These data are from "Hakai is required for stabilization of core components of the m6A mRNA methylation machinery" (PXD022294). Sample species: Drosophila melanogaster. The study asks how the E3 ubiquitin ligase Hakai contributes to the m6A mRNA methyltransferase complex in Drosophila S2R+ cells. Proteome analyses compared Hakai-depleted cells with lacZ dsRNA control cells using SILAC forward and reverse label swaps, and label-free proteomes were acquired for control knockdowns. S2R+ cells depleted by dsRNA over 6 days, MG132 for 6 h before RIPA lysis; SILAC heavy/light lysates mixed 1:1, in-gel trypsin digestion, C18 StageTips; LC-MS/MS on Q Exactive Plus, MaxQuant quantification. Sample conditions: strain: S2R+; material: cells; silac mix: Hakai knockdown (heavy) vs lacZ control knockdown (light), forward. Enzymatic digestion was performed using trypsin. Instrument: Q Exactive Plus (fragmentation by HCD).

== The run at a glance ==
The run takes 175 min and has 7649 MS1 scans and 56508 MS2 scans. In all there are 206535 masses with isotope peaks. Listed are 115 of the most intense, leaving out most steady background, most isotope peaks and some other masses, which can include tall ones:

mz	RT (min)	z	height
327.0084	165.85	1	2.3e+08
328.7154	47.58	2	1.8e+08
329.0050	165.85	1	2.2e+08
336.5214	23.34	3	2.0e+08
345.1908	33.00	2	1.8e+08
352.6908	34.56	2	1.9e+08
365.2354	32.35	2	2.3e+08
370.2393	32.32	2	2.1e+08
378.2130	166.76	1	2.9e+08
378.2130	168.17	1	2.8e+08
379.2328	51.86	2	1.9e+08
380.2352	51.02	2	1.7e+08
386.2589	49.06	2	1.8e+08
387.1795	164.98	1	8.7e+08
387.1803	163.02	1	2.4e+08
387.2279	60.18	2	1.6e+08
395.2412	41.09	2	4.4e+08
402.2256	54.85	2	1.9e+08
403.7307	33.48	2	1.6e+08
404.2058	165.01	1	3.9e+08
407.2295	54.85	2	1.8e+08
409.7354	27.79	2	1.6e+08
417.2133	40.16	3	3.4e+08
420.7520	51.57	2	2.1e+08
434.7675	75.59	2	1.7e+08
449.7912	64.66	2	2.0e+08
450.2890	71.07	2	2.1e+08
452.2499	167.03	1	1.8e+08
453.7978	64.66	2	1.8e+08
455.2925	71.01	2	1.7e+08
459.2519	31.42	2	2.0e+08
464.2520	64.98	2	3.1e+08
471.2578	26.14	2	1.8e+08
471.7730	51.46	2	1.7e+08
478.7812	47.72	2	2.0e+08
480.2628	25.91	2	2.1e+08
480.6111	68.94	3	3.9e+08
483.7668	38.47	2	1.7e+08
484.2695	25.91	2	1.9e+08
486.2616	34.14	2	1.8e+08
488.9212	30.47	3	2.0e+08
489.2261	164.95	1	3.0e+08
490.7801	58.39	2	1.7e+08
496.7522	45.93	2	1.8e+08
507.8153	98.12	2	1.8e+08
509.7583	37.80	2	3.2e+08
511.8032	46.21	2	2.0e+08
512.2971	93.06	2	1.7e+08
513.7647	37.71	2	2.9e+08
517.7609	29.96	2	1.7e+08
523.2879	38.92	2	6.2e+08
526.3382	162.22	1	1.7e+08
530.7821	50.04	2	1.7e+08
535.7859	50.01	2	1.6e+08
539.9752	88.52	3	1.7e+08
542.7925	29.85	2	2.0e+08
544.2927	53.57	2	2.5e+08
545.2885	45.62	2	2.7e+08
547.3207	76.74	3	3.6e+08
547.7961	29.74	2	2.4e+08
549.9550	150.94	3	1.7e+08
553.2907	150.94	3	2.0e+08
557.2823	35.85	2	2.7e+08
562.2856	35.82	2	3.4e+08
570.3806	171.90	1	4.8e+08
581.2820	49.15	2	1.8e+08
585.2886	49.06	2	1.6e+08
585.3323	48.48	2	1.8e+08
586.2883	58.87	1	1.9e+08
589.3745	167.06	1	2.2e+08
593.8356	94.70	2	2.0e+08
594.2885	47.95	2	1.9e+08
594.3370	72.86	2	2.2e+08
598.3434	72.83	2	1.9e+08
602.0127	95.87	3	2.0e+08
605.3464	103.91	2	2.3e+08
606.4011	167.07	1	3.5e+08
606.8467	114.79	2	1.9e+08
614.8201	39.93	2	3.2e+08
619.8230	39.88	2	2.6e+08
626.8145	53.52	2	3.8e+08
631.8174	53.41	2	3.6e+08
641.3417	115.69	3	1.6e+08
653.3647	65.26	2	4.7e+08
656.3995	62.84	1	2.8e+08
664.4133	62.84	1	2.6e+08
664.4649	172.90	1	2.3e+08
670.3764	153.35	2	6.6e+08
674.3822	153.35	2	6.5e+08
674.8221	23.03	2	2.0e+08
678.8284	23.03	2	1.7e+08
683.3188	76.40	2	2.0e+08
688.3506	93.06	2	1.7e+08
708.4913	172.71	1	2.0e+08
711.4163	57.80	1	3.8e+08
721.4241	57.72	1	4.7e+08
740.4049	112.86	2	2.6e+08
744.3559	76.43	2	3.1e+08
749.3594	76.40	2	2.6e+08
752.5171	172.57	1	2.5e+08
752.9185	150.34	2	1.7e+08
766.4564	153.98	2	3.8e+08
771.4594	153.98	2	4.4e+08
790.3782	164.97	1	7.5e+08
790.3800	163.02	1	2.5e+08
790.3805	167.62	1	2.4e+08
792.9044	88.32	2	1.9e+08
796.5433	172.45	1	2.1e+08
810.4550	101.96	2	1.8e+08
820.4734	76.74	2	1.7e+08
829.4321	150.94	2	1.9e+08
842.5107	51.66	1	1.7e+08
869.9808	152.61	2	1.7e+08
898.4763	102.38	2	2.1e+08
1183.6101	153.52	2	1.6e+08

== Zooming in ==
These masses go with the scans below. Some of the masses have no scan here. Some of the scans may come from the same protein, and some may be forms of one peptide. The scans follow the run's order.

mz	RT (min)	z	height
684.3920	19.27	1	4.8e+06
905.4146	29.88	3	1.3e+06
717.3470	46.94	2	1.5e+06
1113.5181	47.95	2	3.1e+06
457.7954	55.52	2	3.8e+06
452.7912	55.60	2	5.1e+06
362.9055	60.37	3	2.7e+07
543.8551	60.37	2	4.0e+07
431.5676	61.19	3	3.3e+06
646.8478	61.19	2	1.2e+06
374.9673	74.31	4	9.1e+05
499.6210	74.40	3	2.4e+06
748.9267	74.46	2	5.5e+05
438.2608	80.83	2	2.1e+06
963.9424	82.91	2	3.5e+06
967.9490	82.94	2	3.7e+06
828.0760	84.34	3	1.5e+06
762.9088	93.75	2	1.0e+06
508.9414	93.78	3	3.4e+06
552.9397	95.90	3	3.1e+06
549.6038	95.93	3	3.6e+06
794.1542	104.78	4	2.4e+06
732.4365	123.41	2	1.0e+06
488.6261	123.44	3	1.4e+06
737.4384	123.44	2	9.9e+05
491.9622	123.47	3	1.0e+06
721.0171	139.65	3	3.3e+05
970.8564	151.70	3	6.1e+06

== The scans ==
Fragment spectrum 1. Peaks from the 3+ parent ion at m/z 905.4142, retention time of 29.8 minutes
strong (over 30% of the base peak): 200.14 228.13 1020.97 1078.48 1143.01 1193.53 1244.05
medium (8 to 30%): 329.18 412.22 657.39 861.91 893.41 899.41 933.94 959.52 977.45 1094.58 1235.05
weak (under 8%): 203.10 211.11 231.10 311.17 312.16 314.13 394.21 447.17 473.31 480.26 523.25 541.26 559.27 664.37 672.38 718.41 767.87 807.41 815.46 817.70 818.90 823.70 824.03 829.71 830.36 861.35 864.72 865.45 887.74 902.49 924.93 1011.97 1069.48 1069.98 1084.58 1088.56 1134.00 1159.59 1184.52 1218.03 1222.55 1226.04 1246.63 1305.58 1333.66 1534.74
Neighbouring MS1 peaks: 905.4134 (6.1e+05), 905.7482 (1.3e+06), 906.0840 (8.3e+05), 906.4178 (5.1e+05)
Candidate peptides:
#1 NLTTEDSSGSSTSNSSAEGSGTPSPTKK 0.99
Fragment matches:
y26++: 1244.05
a2+: 200.14
y25++: 1193.53
b2+: 228.13
y23++: 1078.48
y24++: 1143.01
y22++: 1020.97
y21++: 977.45
y20++: 933.94
b3+: 329.18
y6+: 657.39
y26-H2O++: 1235.05
b4-H2O+: 412.22
parent-H2O+++: 899.41
y10+: 959.52
y18++: 861.91
y25-H2O++: 1184.52
y11+: 1088.56
b3-H2O+: 311.17
y24-H2O++: 1134.00
b2-NH3+: 211.11
internal TT: 203.10
y23-NH3++: 1069.98
y8+: 815.46
y4+: 473.31
b5-H2O+: 541.26
y12+: 1159.59
y16++: 767.87
y16+: 1534.74
internal TTED: 447.17
y26+++: 829.71
y14+: 1333.66
y23-H2O++: 1069.48
b5+: 559.27
b3-NH3+: 312.16
y10++: 480.26
y13+: 1246.63
y22-H2O++: 1011.97
y20-H2O++: 924.93
b8-H2O+: 830.36
y9+: 902.49
internal TE: 231.10

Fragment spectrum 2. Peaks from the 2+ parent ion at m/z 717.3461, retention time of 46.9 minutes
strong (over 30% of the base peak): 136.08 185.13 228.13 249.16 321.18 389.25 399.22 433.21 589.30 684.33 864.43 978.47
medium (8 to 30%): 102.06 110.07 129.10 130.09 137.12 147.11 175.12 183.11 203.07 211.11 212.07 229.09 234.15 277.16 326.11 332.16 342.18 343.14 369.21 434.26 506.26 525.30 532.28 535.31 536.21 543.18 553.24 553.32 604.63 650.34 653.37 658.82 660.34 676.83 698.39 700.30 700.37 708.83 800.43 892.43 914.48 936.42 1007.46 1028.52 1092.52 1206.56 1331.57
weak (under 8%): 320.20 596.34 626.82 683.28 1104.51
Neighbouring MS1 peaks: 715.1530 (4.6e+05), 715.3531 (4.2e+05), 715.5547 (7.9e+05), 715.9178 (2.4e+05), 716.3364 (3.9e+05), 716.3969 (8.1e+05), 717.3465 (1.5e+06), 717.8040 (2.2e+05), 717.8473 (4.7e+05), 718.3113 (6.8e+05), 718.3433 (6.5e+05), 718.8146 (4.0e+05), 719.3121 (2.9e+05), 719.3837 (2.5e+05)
Candidate peptides:
#1 INNNNFGAGVTM[+15.9949]R[+10.0083] 0.99
Fragment matches:
y8+: 864.43
y5+: 589.30
y3+: 433.21
b2+: 228.13
y9+: 978.47
y1+: 185.13
y6+: 660.34
b6-NH3+: 700.30
y11+: 1206.56
y5-CH4SO+: 525.30
parent-NH3++: 708.83
y10+: 1092.52
y8-CH4SO+: 800.43
b5-NH3+: 553.24
y3-CH4SO+: 369.21
internal NNN: 343.14
b3+: 342.18
y10-CH4SO+: 1028.52
y2+: 332.16
y9-CH4SO+: 914.48
b2-NH3+: 211.11
y4+: 532.28
y6-CH4SO+: 596.34

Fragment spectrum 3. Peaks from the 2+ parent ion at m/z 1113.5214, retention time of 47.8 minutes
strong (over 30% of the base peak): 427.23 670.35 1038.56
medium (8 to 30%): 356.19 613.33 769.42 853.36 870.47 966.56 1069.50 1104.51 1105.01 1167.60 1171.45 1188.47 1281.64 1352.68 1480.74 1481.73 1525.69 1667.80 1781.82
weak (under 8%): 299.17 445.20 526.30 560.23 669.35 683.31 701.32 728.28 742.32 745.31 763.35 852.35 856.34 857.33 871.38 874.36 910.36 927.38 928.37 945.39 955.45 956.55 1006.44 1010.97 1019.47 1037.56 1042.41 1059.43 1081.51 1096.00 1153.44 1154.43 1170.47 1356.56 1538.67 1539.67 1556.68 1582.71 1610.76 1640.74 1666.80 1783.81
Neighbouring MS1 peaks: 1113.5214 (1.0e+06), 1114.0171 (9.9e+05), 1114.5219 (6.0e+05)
Candidate peptides: unknown

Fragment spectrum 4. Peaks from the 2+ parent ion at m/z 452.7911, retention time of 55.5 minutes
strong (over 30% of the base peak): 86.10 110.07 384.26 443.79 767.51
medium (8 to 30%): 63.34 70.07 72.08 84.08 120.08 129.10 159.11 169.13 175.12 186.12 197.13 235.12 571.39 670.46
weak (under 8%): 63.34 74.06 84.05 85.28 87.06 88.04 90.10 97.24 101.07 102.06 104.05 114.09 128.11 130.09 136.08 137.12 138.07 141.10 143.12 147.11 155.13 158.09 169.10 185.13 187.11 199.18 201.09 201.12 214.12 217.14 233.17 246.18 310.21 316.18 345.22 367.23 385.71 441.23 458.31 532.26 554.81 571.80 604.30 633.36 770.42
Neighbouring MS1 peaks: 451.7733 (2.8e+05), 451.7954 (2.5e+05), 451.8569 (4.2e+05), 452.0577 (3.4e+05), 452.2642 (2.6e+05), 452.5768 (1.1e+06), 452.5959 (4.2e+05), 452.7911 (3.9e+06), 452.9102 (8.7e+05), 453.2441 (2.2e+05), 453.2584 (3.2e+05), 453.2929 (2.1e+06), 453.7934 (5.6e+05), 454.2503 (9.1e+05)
Candidate peptides:
#1 HPVILGLR 0.99
Fragment matches:
parent-H2O++: 443.79
imm. H: 110.07
imm. L/I: 86.10
y7+: 767.51
y7++: 384.26
imm. P: 70.07
y5+: 571.39
b2+: 235.12
imm. V: 72.08
y1+: 175.12
y6+: 670.46
internal PV: 197.13
internal PV-CO: 169.13
y4+: 458.31
b3-H2O+: 316.18
y3+: 345.22
internal PVI: 310.21
y1-NH3+: 158.09

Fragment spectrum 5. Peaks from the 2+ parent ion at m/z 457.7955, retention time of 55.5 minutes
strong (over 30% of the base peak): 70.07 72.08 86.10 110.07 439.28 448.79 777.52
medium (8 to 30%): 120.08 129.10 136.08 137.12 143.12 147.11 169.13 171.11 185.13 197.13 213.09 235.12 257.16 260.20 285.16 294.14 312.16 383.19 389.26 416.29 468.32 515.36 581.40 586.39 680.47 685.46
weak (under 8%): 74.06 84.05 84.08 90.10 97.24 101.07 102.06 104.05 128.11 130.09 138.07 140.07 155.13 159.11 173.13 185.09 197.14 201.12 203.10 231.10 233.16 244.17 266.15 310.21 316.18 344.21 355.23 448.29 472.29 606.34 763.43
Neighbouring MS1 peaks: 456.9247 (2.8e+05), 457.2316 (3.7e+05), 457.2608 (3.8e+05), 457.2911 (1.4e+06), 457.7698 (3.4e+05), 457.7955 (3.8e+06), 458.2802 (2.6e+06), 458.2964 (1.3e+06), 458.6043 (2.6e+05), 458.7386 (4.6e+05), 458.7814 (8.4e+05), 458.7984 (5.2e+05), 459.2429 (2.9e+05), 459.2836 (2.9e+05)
Relative to scan 4, this peptide measures about 10.01 Da heavier. Shared peaks include that scan's b2+. Shifted by that mass: scan 4's y1+ to 185.13, y3+ to 355.23, y4+ to 468.32, y5+ to 581.40, y6+ to 680.47.
Candidate peptides:
#1 HPVILGLR[+10.0083] 0.99
Fragment matches:
parent-H2O++: 448.79
imm. H: 110.07
imm. L/I: 86.10
imm. V: 72.08
y7+: 777.52
imm. P: 70.07
y7++: 389.26
b2+: 235.12
y5+: 581.40
y6+: 680.47
internal PV: 197.13
internal PV-CO: 169.13
y1+: 185.13
internal LG: 171.11
internal LG-CO: 143.12
y4+: 468.32
b3-H2O+: 316.18
y3+: 355.23
internal PVI: 310.21

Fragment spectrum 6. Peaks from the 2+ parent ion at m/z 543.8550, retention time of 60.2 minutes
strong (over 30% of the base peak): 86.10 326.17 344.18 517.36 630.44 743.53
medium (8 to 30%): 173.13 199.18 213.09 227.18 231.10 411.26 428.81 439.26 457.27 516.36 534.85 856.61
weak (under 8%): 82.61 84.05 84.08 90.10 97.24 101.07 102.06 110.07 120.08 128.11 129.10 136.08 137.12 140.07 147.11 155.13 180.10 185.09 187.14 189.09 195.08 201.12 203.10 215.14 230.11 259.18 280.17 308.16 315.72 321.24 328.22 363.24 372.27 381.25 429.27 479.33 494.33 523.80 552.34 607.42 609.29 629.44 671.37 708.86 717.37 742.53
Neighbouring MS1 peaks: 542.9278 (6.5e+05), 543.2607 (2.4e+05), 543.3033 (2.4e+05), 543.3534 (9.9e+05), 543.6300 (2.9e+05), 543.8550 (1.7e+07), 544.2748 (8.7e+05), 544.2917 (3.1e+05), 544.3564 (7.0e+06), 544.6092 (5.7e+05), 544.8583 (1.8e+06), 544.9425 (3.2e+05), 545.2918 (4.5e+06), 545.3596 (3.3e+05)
Candidate peptides: no reliable match

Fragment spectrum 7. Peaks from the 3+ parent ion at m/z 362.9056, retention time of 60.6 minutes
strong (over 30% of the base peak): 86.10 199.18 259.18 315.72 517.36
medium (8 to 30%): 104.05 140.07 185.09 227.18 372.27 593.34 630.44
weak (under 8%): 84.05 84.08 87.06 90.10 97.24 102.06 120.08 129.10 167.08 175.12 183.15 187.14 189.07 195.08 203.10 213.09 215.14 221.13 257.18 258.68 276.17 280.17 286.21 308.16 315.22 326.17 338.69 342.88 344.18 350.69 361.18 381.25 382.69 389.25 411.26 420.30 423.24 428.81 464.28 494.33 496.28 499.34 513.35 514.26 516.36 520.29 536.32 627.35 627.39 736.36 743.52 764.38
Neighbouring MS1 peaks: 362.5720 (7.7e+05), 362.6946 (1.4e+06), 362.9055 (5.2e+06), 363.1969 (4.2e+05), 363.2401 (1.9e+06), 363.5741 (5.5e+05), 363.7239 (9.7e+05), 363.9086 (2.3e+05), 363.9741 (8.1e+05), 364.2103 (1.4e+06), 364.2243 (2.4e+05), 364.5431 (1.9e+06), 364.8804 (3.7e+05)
Candidate peptides: no peptide assigned

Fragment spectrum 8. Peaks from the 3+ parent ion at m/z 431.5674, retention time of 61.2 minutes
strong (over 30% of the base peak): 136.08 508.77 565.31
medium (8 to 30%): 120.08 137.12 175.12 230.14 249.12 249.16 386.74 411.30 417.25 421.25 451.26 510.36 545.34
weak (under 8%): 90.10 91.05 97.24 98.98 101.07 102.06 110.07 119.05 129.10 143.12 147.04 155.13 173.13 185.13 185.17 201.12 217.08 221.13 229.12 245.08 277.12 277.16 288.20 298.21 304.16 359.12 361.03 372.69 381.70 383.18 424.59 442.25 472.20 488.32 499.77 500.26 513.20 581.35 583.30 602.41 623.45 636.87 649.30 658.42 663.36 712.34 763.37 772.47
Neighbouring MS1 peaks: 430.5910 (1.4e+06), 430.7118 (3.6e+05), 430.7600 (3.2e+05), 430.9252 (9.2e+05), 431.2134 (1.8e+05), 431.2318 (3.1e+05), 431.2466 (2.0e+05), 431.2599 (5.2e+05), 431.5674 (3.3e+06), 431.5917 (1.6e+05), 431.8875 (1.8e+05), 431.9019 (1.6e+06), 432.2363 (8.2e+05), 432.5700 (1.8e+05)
Candidate peptides:
#1 YLDENIKLER 0.99
Fragment matches:
imm. Y: 136.08
y8++: 508.77
y9++: 565.31
a2+: 249.16
y4+: 545.34
y7++: 451.26
y3+: 417.25
y1+: 175.12
y6++: 386.74
internal LD-CO: 201.12
y7-H2O++: 442.25
internal DEN: 359.12
y6+: 772.47
internal DE: 245.08
internal LD: 229.12
internal DE-CO: 217.08
y5+: 658.42
imm. E: 102.06
y8-NH3++: 500.26
y2+: 304.16
b2+: 277.16
internal LDEN: 472.20
y8-H2O++: 499.77

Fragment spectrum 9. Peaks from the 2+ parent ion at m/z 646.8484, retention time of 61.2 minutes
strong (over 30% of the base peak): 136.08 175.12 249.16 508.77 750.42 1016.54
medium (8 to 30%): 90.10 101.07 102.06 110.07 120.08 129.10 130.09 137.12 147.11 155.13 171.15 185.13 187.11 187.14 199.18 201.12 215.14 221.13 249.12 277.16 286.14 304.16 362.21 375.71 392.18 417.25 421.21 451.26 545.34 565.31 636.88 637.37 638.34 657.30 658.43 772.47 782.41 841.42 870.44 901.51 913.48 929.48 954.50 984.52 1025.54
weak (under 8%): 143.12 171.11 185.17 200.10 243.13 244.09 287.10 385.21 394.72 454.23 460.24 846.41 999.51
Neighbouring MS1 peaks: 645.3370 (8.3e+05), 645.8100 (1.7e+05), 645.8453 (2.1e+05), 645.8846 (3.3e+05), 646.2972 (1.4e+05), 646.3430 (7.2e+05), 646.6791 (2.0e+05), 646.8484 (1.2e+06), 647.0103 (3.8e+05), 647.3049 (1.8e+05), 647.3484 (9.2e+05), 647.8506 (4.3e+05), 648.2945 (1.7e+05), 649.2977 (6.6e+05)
The same neutral mass as scan 8, at another charge and at about the same time. Recurring here: scan 8's y2+, y3+, y4+, y5+, y6+, y7++, y8++ and y9++.
Candidate peptides:
#1 YLDENIKLER 0.99
Fragment matches:
imm. Y: 136.08
a2+: 249.16
y8+: 1016.54
y8++: 508.77
y1+: 175.12
y9++: 565.31
b2+: 277.16
y4+: 545.34
y7+: 901.51
y6+: 772.47
y7++: 451.26
y3+: 417.25
b3+: 392.18
imm. E: 102.06
y5+: 658.43
parent-NH3++: 638.34
internal LE-CO: 215.14
y2+: 304.16
y8-NH3+: 999.51
internal EN: 244.09
internal LE: 243.13

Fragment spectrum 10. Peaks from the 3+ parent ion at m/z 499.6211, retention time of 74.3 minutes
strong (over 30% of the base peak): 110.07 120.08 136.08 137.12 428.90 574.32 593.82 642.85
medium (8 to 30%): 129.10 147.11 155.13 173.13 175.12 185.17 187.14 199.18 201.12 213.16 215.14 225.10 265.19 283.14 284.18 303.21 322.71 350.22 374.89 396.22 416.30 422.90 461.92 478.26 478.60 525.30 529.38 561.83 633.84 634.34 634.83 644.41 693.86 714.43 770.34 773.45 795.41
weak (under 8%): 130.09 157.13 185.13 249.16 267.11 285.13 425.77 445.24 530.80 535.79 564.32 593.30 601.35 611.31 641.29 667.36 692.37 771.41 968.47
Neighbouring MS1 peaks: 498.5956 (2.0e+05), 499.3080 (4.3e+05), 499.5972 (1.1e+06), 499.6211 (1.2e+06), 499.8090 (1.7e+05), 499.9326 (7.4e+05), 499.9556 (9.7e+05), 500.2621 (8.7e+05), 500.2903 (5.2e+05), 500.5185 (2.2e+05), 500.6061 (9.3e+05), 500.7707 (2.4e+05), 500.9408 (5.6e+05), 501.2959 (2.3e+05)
Candidate peptides:
#1 LVHSSSLEDILKR 0.99
Fragment matches:
y11+++: 428.90
imm. H: 110.07
y11++: 642.85
y10++: 574.32
a2+: 185.17
y3+: 416.30
y1+: 175.12
y5+: 644.41
y5++: 322.71
y6+: 773.45
y4++: 265.19
y12+++: 461.92
y11-NH3++: 634.34
y11-H2O++: 633.84
b3+: 350.22
y4+: 529.38
y2+: 303.21
b2+: 213.16
b9+: 968.47
y9++: 530.80
b6+: 611.31
b6-H2O+: 593.30

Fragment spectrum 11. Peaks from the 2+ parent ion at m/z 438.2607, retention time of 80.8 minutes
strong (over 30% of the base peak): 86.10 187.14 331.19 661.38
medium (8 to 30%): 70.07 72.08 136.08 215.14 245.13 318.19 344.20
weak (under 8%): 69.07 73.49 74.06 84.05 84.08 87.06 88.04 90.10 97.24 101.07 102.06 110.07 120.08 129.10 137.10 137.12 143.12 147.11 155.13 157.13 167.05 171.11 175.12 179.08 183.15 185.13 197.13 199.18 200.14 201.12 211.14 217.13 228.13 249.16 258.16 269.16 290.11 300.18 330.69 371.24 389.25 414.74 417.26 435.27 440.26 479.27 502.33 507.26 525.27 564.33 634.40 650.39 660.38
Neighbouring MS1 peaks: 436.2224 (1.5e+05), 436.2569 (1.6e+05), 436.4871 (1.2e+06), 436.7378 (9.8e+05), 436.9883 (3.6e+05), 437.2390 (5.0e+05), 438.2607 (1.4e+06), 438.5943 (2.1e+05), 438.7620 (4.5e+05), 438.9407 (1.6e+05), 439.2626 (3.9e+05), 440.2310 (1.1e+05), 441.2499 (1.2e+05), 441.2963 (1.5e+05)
Candidate peptides:
#1 TLPFVYK[+8.0142] 0.99
Fragment matches:
a2+: 187.14
imm. L/I: 86.10
y5+: 661.38
y5++: 331.19
b2+: 215.14
imm. P: 70.07
imm. V: 72.08
internal PFV: 344.20
internal PF: 245.13
y2+: 318.19
imm. Y: 136.08
y3+: 417.26
imm. F: 120.08
y4+: 564.33
y1+: 155.13
y1-H2O+: 137.12
internal PF-CO: 217.13
a1+: 74.06
internal PFVY: 507.26
internal LP-CO: 183.15
y2-H2O+: 300.18
internal LP: 211.14
b2-H2O+: 197.13

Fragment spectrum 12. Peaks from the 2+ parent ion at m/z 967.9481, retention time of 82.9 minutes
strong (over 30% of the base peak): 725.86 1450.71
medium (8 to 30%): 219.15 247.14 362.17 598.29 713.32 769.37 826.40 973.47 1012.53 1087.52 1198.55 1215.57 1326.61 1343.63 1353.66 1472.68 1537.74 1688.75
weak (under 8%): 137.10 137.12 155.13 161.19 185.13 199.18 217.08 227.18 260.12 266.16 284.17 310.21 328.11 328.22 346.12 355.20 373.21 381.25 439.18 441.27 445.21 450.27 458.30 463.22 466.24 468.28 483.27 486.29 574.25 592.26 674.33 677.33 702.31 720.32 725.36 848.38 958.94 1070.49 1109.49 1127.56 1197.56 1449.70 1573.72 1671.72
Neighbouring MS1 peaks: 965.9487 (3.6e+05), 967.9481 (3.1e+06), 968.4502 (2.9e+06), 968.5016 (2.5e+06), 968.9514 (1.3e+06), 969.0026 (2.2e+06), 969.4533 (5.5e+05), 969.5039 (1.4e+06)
Candidate peptides:
#1 FVDTEQQNFLDDQAEK[+8.0142] 0.99
Fragment matches:
y9+: 1087.52
a2+: 219.15
y7+: 826.40
y6+: 713.32
y8+: 973.47
y11+: 1343.63
y10+: 1215.57
y5+: 598.29
b3+: 362.17
y14+: 1688.75
b2+: 247.14
y11-NH3+: 1326.61
y12+: 1472.68
y10-NH3+: 1198.55
y4+: 483.27
y3+: 355.20
y1+: 155.13
b4+: 463.22
b5-H2O+: 574.25
internal DTE-H2O: 328.11
b6+: 720.32
y2+: 284.17
y13+: 1573.72
b5+: 592.26
internal DT: 217.08
y2-H2O+: 266.16
b7+: 848.38
y10-H2O+: 1197.56
y9-NH3+: 1070.49
parent-H2O++: 958.94
y14-NH3+: 1671.72
internal DTE: 346.12
b4-H2O+: 445.21
y1-H2O+: 137.12
b6-H2O+: 702.31
y4-NH3+: 466.24
b9+: 1109.49

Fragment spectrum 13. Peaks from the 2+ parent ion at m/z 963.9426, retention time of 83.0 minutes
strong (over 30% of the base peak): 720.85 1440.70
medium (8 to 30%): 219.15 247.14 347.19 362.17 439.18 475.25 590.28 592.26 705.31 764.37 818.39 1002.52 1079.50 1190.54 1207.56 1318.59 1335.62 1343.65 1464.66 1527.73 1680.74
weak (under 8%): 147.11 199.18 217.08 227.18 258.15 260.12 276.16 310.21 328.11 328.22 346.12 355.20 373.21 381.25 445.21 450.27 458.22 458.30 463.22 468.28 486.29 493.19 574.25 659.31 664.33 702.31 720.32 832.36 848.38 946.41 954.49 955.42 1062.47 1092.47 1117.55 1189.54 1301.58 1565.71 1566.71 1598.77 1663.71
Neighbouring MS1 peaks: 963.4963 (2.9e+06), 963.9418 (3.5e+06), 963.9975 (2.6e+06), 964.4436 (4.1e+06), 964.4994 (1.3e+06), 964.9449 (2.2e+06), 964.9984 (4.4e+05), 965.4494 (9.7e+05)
Relative to scan 12, the neutral mass is about 8.01 Da lighter. Shared peaks include that scan's b2+, b3+, b4+, b5+, b6+ and b7+. Shifted by that mass: scan 12's y1+ to 147.11, y2+ to 276.16, y3+ to 347.19, y4+ to 475.25, y5+ to 590.28.
Candidate peptides:
#1 FVDTEQQNFLDDQAEK 0.99
Fragment matches:
a2+: 219.15
y9+: 1079.50
y6+: 705.31
y7+: 818.39
y11+: 1335.62
y10+: 1207.56
y5+: 590.28
b2+: 247.14
b3+: 362.17
y11-NH3+: 1318.59
y14+: 1680.74
y10-NH3+: 1190.54
y3+: 347.19
y12+: 1464.66
y4+: 475.25
b5+: 592.26
b4+: 463.22
b5-H2O+: 574.25
y1+: 147.11
y13+ M+1: 1566.71
internal DTE-H2O: 328.11
y13+: 1565.71
y2+: 276.16
internal DT: 217.08
b6+: 720.32
parent-NH3++: 955.42
internal DTE: 346.12
b7+: 848.38
y2-H2O+: 258.15
y10-H2O+: 1189.54
b4-H2O+: 445.21
y14-NH3+: 1663.71
y9-NH3+: 1062.47
y14-NH3++: 832.36
y11-H2O++: 659.31
y4-NH3+: 458.22
b9-NH3+: 1092.47
b6-H2O+: 702.31
Probably co-isolated: LLTASPPEDPQLSTEATR [z=2] - b2+ 227.18, b3+ 328.22, b5+ 486.29, y6+ 664.33, y9+ 1002.52, y10+ 1117.55, y12+ 1343.65, y13+ 1440.70, y14+ 1527.73, y15+ 1598.77

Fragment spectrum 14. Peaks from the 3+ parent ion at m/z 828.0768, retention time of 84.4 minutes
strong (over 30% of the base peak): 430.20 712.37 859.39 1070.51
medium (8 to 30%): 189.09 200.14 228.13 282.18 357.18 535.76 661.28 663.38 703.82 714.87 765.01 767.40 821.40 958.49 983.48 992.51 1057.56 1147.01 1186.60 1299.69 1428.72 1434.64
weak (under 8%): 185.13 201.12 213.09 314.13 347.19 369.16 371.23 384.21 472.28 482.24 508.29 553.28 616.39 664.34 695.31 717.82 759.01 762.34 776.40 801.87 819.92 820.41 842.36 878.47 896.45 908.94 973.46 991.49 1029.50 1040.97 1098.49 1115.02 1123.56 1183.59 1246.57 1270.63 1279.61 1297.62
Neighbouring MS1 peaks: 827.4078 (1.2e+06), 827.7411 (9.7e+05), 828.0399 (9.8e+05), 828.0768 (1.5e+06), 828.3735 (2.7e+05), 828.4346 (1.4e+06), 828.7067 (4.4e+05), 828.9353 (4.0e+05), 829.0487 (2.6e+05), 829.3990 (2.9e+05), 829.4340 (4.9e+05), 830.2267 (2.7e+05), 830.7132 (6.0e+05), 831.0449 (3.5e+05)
Candidate peptides: not identified

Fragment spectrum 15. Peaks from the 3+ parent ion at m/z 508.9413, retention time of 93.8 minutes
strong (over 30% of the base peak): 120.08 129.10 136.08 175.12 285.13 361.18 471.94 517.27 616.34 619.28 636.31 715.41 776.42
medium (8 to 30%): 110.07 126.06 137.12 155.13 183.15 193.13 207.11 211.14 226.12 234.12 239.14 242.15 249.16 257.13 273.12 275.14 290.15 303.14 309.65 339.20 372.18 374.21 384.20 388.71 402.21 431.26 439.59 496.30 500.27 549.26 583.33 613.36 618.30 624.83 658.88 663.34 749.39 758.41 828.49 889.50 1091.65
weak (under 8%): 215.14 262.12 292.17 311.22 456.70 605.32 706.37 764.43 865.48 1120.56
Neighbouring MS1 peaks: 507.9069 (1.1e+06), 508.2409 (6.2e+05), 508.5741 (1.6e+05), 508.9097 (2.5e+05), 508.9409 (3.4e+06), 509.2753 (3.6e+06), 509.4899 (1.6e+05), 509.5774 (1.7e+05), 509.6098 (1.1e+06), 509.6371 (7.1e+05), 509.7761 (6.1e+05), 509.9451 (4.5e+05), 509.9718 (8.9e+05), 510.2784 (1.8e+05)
Candidate peptides:
#1 LYKEELLQFADR 0.99
Fragment matches:
y5+: 636.31
b6+: 776.42
y3+: 361.18
y1+: 175.12
imm. F: 120.08
imm. Y: 136.08
y5-NH3+: 619.28
y5-H2O++: 309.65
a2+: 249.16
b5+: 663.34
y6+: 749.39
internal KEEL: 500.27
y10++: 624.83
b7+: 889.50
y2+: 290.15
y2-NH3+: 273.12
y5-H2O+: 618.30
internal LQ: 242.15
internal EEL: 372.18
b6++: 388.71
b6-H2O+: 758.41
y11++: 706.37
internal YK: 292.17
y9+: 1120.56

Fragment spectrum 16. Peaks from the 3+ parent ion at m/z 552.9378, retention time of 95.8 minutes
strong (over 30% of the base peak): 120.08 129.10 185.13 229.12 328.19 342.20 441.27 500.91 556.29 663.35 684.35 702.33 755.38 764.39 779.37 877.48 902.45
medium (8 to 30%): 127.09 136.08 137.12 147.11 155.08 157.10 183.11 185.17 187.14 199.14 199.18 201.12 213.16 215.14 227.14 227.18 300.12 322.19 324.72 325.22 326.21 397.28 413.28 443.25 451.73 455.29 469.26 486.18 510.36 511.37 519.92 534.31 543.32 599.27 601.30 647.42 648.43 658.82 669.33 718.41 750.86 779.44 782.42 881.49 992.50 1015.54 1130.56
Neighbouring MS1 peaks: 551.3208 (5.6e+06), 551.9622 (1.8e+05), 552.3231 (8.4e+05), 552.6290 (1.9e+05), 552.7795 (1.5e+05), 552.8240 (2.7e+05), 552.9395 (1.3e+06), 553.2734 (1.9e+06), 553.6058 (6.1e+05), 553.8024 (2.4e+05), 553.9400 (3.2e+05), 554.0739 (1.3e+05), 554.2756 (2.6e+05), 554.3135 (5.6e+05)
Candidate peptides:
#1 VGPSDADIFAQSFHR[+10.0083] 0.99
Fragment matches:
imm. F: 120.08
y13+++: 500.91
y6+: 755.38
y7+: 902.45
y4+: 556.29
y14++: 779.37
y12++: 702.33
y1+: 185.13
a2+: 129.10
y5+: 684.35
y13++: 750.86
b2+: 157.10
internal PSDAD: 486.18
internal PSDADI: 599.27
y11++: 658.82
y2+: 322.19
y3+: 469.26
y10++: 601.30
y8+: 1015.54
y7++: 451.73
internal PSD: 300.12
y9+: 1130.56
y14+++: 519.92

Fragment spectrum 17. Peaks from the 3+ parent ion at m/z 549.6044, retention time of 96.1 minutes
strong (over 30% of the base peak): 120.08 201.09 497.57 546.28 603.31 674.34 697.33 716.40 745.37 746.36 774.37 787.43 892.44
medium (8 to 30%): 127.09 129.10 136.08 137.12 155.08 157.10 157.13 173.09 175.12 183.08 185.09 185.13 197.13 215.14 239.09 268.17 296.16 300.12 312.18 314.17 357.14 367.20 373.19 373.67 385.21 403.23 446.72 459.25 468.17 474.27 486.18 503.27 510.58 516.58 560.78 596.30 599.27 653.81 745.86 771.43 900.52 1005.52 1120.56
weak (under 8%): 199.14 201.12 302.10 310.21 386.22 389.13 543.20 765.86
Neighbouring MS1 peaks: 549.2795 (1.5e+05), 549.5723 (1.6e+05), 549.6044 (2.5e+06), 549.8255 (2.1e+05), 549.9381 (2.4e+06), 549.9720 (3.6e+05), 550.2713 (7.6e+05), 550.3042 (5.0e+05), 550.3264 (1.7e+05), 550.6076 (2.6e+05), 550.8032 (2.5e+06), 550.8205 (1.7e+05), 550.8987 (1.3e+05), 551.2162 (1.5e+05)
Against scan 16, the neutral mass is about 10.00 Da lighter. The peaks in common include scan 16's b2+. Shifted by that mass: scan 16's y2+ to 312.18, y3+ to 459.25, y4+ to 546.28, y5+ to 674.34, y6+ to 745.37.
Candidate peptides:
#1 VGPSDADIFAQSFHR 0.99
Fragment matches:
y13+++: 497.57
imm. F: 120.08
y4+: 546.28
y7+: 892.44
y6+: 745.37
y14++: 774.37
y12++: 697.33
y5+: 674.34
y13++ M+1: 746.36
y13++: 745.86
internal PSDAD: 486.18
b2+: 157.10
y1+: 175.12
a2+: 129.10
internal PSDADI: 599.27
internal GP-CO: 127.09
y11++: 653.81
internal GP: 155.08
y3+: 459.25
y6++: 373.19
y2+: 312.18
y7++: 446.72
y10++: 596.30
y9+: 1120.56
y8+: 1005.52
y14+++: 516.58
internal PSD: 300.12
y9++: 560.78
internal PS: 185.09
y8++: 503.27
internal GPSD: 357.14
y14-NH3++: 765.86
internal SDAD: 389.13
internal DAD: 302.10

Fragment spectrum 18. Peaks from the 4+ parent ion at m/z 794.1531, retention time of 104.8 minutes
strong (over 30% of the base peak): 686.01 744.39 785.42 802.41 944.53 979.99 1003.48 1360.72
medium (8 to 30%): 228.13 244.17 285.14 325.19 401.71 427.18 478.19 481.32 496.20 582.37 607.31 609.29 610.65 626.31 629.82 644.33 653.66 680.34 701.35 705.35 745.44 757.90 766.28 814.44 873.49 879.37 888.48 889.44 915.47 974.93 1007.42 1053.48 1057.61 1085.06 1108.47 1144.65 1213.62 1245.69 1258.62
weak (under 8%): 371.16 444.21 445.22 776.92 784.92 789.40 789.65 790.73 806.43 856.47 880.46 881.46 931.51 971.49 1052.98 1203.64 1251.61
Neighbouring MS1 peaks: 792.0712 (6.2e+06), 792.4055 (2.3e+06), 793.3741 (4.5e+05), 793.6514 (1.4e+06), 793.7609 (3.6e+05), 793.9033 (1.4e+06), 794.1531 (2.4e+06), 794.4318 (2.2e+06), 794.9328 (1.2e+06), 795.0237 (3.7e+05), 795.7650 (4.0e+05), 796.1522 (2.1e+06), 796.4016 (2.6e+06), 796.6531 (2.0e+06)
Candidate peptides:
#1 HSNLSQTHVIFHLISDEPINSPSEINSR at M+2 0.90
Fragment matches:
y7+: 802.41
y9+: 1003.48
b18+++: 686.01
b17++: 979.99
y7++: 401.71
y8+: 889.44
b17+++: 653.66
b16+++: 610.65
b14++: 814.44
b19++: 1085.06
y11++: 607.31
y6+: 705.35
b16++: 915.47
y11+: 1213.62
internal PIN: 325.19
b13++: 757.90
b12++: 701.35
b8-H2O++: 444.21
b21+++: 790.73
y8++: 445.22

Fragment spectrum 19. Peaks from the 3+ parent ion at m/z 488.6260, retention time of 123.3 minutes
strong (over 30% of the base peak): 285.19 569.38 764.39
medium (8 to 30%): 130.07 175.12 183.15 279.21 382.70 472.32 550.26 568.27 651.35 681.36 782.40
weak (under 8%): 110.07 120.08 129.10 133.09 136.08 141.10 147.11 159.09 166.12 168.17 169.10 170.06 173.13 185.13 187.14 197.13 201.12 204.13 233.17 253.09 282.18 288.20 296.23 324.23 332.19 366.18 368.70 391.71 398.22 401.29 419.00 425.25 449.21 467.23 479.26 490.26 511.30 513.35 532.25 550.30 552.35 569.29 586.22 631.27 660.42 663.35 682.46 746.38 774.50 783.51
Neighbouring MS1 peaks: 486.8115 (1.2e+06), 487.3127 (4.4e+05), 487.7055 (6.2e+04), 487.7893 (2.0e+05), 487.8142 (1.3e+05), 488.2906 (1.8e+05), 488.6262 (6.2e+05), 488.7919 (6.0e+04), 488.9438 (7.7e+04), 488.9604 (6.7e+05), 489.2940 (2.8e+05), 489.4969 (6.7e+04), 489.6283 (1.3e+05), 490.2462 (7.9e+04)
Candidate peptides:
#1 HDITTLTIPALLR 0.99
Fragment matches:
y5+: 569.38
y5++: 285.19
b7-H2O+: 764.39
b7-H2O++: 382.70
b7+: 782.40
b5+: 568.27
y4+: 472.32
y1+: 175.12
b6+: 681.36
b5-H2O+: 550.26
y3+: 401.29
b7++: 391.71
internal PA: 169.10
imm. H: 110.07
b3+: 366.18
b2+: 253.09
y7+: 783.51
b6-H2O+: 663.35
internal IPA: 282.18
internal AL: 185.13
y6+: 682.46
b4+: 467.23
internal PA-CO: 141.10
y5-NH3+: 552.35
b4-H2O+: 449.21
y2+: 288.20

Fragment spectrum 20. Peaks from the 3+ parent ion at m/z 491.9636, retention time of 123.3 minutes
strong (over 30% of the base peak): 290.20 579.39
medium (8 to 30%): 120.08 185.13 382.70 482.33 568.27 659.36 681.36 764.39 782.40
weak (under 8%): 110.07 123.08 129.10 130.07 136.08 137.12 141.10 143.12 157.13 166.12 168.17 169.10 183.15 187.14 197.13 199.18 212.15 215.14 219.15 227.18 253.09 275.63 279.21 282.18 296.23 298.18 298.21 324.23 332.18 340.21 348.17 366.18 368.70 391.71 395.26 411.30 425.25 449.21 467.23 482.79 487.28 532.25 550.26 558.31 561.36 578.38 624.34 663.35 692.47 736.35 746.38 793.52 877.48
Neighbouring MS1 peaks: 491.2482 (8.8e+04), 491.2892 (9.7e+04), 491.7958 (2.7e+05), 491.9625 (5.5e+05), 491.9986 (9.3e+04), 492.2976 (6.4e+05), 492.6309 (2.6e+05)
Against scan 19, the neutral mass is about 10.01 Da heavier. Shared peaks include that scan's b2+, b3+, b4+, b5+, b6+, b7+ and b7++. Moved by the same mass: scan 19's y1+ to 185.13, y2+ to 298.21, y3+ to 411.30, y4+ to 482.33, y5+ to 579.39.
Candidate peptides:
#1 HDITTLTIPALLR[+10.0083] 0.99
Fragment matches:
y5+: 579.39
y5++: 290.20
b7-H2O+: 764.39
b7-H2O++: 382.70
y4+: 482.33
b7+: 782.40
b5+: 568.27
b6+: 681.36
y1+: 185.13
b5-H2O+: 550.26
y3+: 411.30
y7+: 793.52
imm. H: 110.07
b2+: 253.09
b3+: 366.18
b7++: 391.71
internal PA: 169.10
y6+: 692.47
internal IT-CO: 187.14
internal IPA: 282.18
b6-H2O+: 663.35
b4+: 467.23
internal PA-CO: 141.10
b4-H2O+: 449.21
internal IPAL: 395.26
internal IT-H2O: 197.13
b8-H2O+: 877.48
internal LL-CO: 199.18
b3-H2O+: 348.17
internal IT: 215.14
b5-H2O++: 275.63
y2+: 298.21
b6-H2O++: 332.18
internal LL: 227.18

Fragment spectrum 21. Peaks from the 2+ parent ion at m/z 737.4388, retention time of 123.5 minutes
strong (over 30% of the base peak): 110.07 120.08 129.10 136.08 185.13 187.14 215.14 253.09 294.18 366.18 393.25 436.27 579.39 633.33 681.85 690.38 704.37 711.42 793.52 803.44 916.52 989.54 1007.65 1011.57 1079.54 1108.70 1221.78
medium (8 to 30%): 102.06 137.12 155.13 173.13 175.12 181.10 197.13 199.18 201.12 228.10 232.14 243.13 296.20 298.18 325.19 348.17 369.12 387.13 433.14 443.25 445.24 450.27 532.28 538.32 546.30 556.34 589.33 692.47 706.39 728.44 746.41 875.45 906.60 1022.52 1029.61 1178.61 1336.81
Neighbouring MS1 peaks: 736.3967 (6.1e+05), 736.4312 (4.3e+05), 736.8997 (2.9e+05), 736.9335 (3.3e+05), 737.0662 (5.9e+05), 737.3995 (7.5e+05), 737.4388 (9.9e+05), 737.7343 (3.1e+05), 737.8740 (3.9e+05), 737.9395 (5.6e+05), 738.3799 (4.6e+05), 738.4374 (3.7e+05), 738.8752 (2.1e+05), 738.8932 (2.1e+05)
Same neutral mass as scan 20, at another charge and at about the same time. Shared peaks include that scan's b2+, b3+, y1+, y5+, y6+ and y7+.
Candidate peptides:
#1 HDITTLTIPALLR[+10.0083] 0.99
Fragment matches:
b2+: 253.09
imm. H: 110.07
y10+: 1108.70
y11+: 1221.78
b3+: 366.18
y7+: 793.52
y9+: 1007.65
y5+: 579.39
y1+: 185.13
y12+: 1336.81
parent-H2O++: 728.44
b3-H2O+: 348.17
y8+: 906.60
y6+: 692.47

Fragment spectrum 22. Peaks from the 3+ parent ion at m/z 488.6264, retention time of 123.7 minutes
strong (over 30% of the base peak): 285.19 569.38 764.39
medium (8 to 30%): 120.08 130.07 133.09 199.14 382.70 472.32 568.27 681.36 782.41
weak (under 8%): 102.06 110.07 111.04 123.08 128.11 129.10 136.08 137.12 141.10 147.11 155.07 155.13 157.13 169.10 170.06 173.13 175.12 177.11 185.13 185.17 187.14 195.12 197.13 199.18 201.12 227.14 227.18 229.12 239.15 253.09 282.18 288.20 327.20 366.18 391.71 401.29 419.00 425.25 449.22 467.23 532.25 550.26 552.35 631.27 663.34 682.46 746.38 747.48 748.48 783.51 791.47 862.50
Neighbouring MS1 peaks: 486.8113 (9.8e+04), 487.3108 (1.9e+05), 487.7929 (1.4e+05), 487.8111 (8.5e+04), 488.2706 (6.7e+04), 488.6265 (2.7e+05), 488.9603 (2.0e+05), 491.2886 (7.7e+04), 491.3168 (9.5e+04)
The same precursor as scan 19 and at about the same time. Recurring here: scan 19's y1+, y2+, y3+, y4+, y5+, y5++, y6+ and y7+.
Candidate peptides:
#1 HDITTLTIPALLR 0.99
Fragment matches:
y5+: 569.38
y5++: 285.19
b7-H2O+: 764.39
b7-H2O++: 382.70
b5+: 568.27
b7+: 782.41
y4+: 472.32
b6+: 681.36
y1+: 175.12
y3+: 401.29
y7+: 783.51
internal DI: 229.12
internal AL: 185.13
b5-H2O+: 550.26
b2+: 253.09
imm. H: 110.07
internal PA: 169.10
b7++: 391.71
internal AL-CO: 157.13
b6-H2O+: 663.34
y6+: 682.46
internal PA-CO: 141.10
internal DI-CO: 201.12
b3+: 366.18
internal LL: 227.18
y5-NH3+: 552.35
internal LL-CO: 199.18
b4+: 467.23
b4-H2O+: 449.22
internal IPA: 282.18
y2+: 288.20

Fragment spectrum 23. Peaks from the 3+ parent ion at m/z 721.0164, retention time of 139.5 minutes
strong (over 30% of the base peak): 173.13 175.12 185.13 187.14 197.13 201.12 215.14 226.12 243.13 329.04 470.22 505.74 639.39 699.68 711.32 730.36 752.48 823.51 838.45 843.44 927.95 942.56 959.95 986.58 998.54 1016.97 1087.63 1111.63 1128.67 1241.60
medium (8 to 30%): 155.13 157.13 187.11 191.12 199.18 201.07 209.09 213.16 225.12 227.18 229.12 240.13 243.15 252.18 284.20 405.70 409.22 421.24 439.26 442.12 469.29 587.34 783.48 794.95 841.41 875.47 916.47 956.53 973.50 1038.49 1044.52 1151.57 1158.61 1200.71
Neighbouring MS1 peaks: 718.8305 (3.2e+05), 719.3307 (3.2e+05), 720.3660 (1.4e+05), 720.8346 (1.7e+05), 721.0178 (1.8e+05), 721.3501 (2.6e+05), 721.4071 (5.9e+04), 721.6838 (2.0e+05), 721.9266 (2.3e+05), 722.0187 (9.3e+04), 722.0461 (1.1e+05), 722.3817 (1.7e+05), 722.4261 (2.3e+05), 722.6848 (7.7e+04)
Candidate peptides: no reliable match

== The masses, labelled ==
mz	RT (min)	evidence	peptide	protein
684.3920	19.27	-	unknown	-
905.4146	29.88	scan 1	NLTTEDSSGSSTSNSSAEGSGTPSPTKK	LD27564p (Q9VAU6)
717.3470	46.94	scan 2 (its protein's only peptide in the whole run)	INNNNFGAGVTM[+15.9949]R[+10.0083]	Eip63E (rests on one peptide)
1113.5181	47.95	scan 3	unknown	-
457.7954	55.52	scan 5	HPVILGLR[+10.0083]	LD27564p (Q9VAU6)
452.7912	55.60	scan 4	HPVILGLR	LD27564p (Q9VAU6)
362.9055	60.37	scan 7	unknown	-
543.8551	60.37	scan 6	unknown	-
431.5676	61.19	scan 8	YLDENIKLER	LD27564p (Q9VAU6)
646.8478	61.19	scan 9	YLDENIKLER	LD27564p (Q9VAU6)
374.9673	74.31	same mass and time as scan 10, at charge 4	LVHSSSLEDILKR	LD27564p (Q9VAU6)
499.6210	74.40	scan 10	LVHSSSLEDILKR	LD27564p (Q9VAU6)
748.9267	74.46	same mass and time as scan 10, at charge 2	LVHSSSLEDILKR	LD27564p (Q9VAU6)
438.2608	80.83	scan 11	TLPFVYK[+8.0142]	LD27564p (Q9VAU6)
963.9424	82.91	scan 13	FVDTEQQNFLDDQAEK	LD27564p (Q9VAU6)
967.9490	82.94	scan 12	FVDTEQQNFLDDQAEK[+8.0142]	LD27564p (Q9VAU6)
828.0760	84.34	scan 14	unknown	-
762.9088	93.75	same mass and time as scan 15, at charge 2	LYKEELLQFADR	LD27564p (Q9VAU6)
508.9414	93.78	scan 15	LYKEELLQFADR	LD27564p (Q9VAU6)
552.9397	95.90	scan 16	VGPSDADIFAQSFHR[+10.0083]	LD27564p (Q9VAU6)
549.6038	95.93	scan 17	VGPSDADIFAQSFHR	LD27564p (Q9VAU6)
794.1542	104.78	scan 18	HSNLSQTHVIFHLISDEPINSPSEINSR at M+2	LD27564p (Q9VAU6)
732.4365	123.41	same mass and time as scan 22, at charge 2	HDITTLTIPALLR	LD27564p (Q9VAU6)
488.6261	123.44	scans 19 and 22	HDITTLTIPALLR	LD27564p (Q9VAU6)
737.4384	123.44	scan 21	HDITTLTIPALLR[+10.0083]	LD27564p (Q9VAU6)
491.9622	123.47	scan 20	HDITTLTIPALLR[+10.0083]	LD27564p (Q9VAU6)
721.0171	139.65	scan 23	unknown	-
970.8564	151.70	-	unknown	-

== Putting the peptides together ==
- Scans 1, 4, 5, 8, 9, 10, 11, 12, 13, 15, 16, 17, 18, 19, 20, 21 and 22: 10 peptides of LD27564p (Dmel\CG9986, Q9VAU6). These scans cover residues 8-14, 57-66, 71-86, 108-147, 359-386, 401-436 and 445-457 of its 535 residues.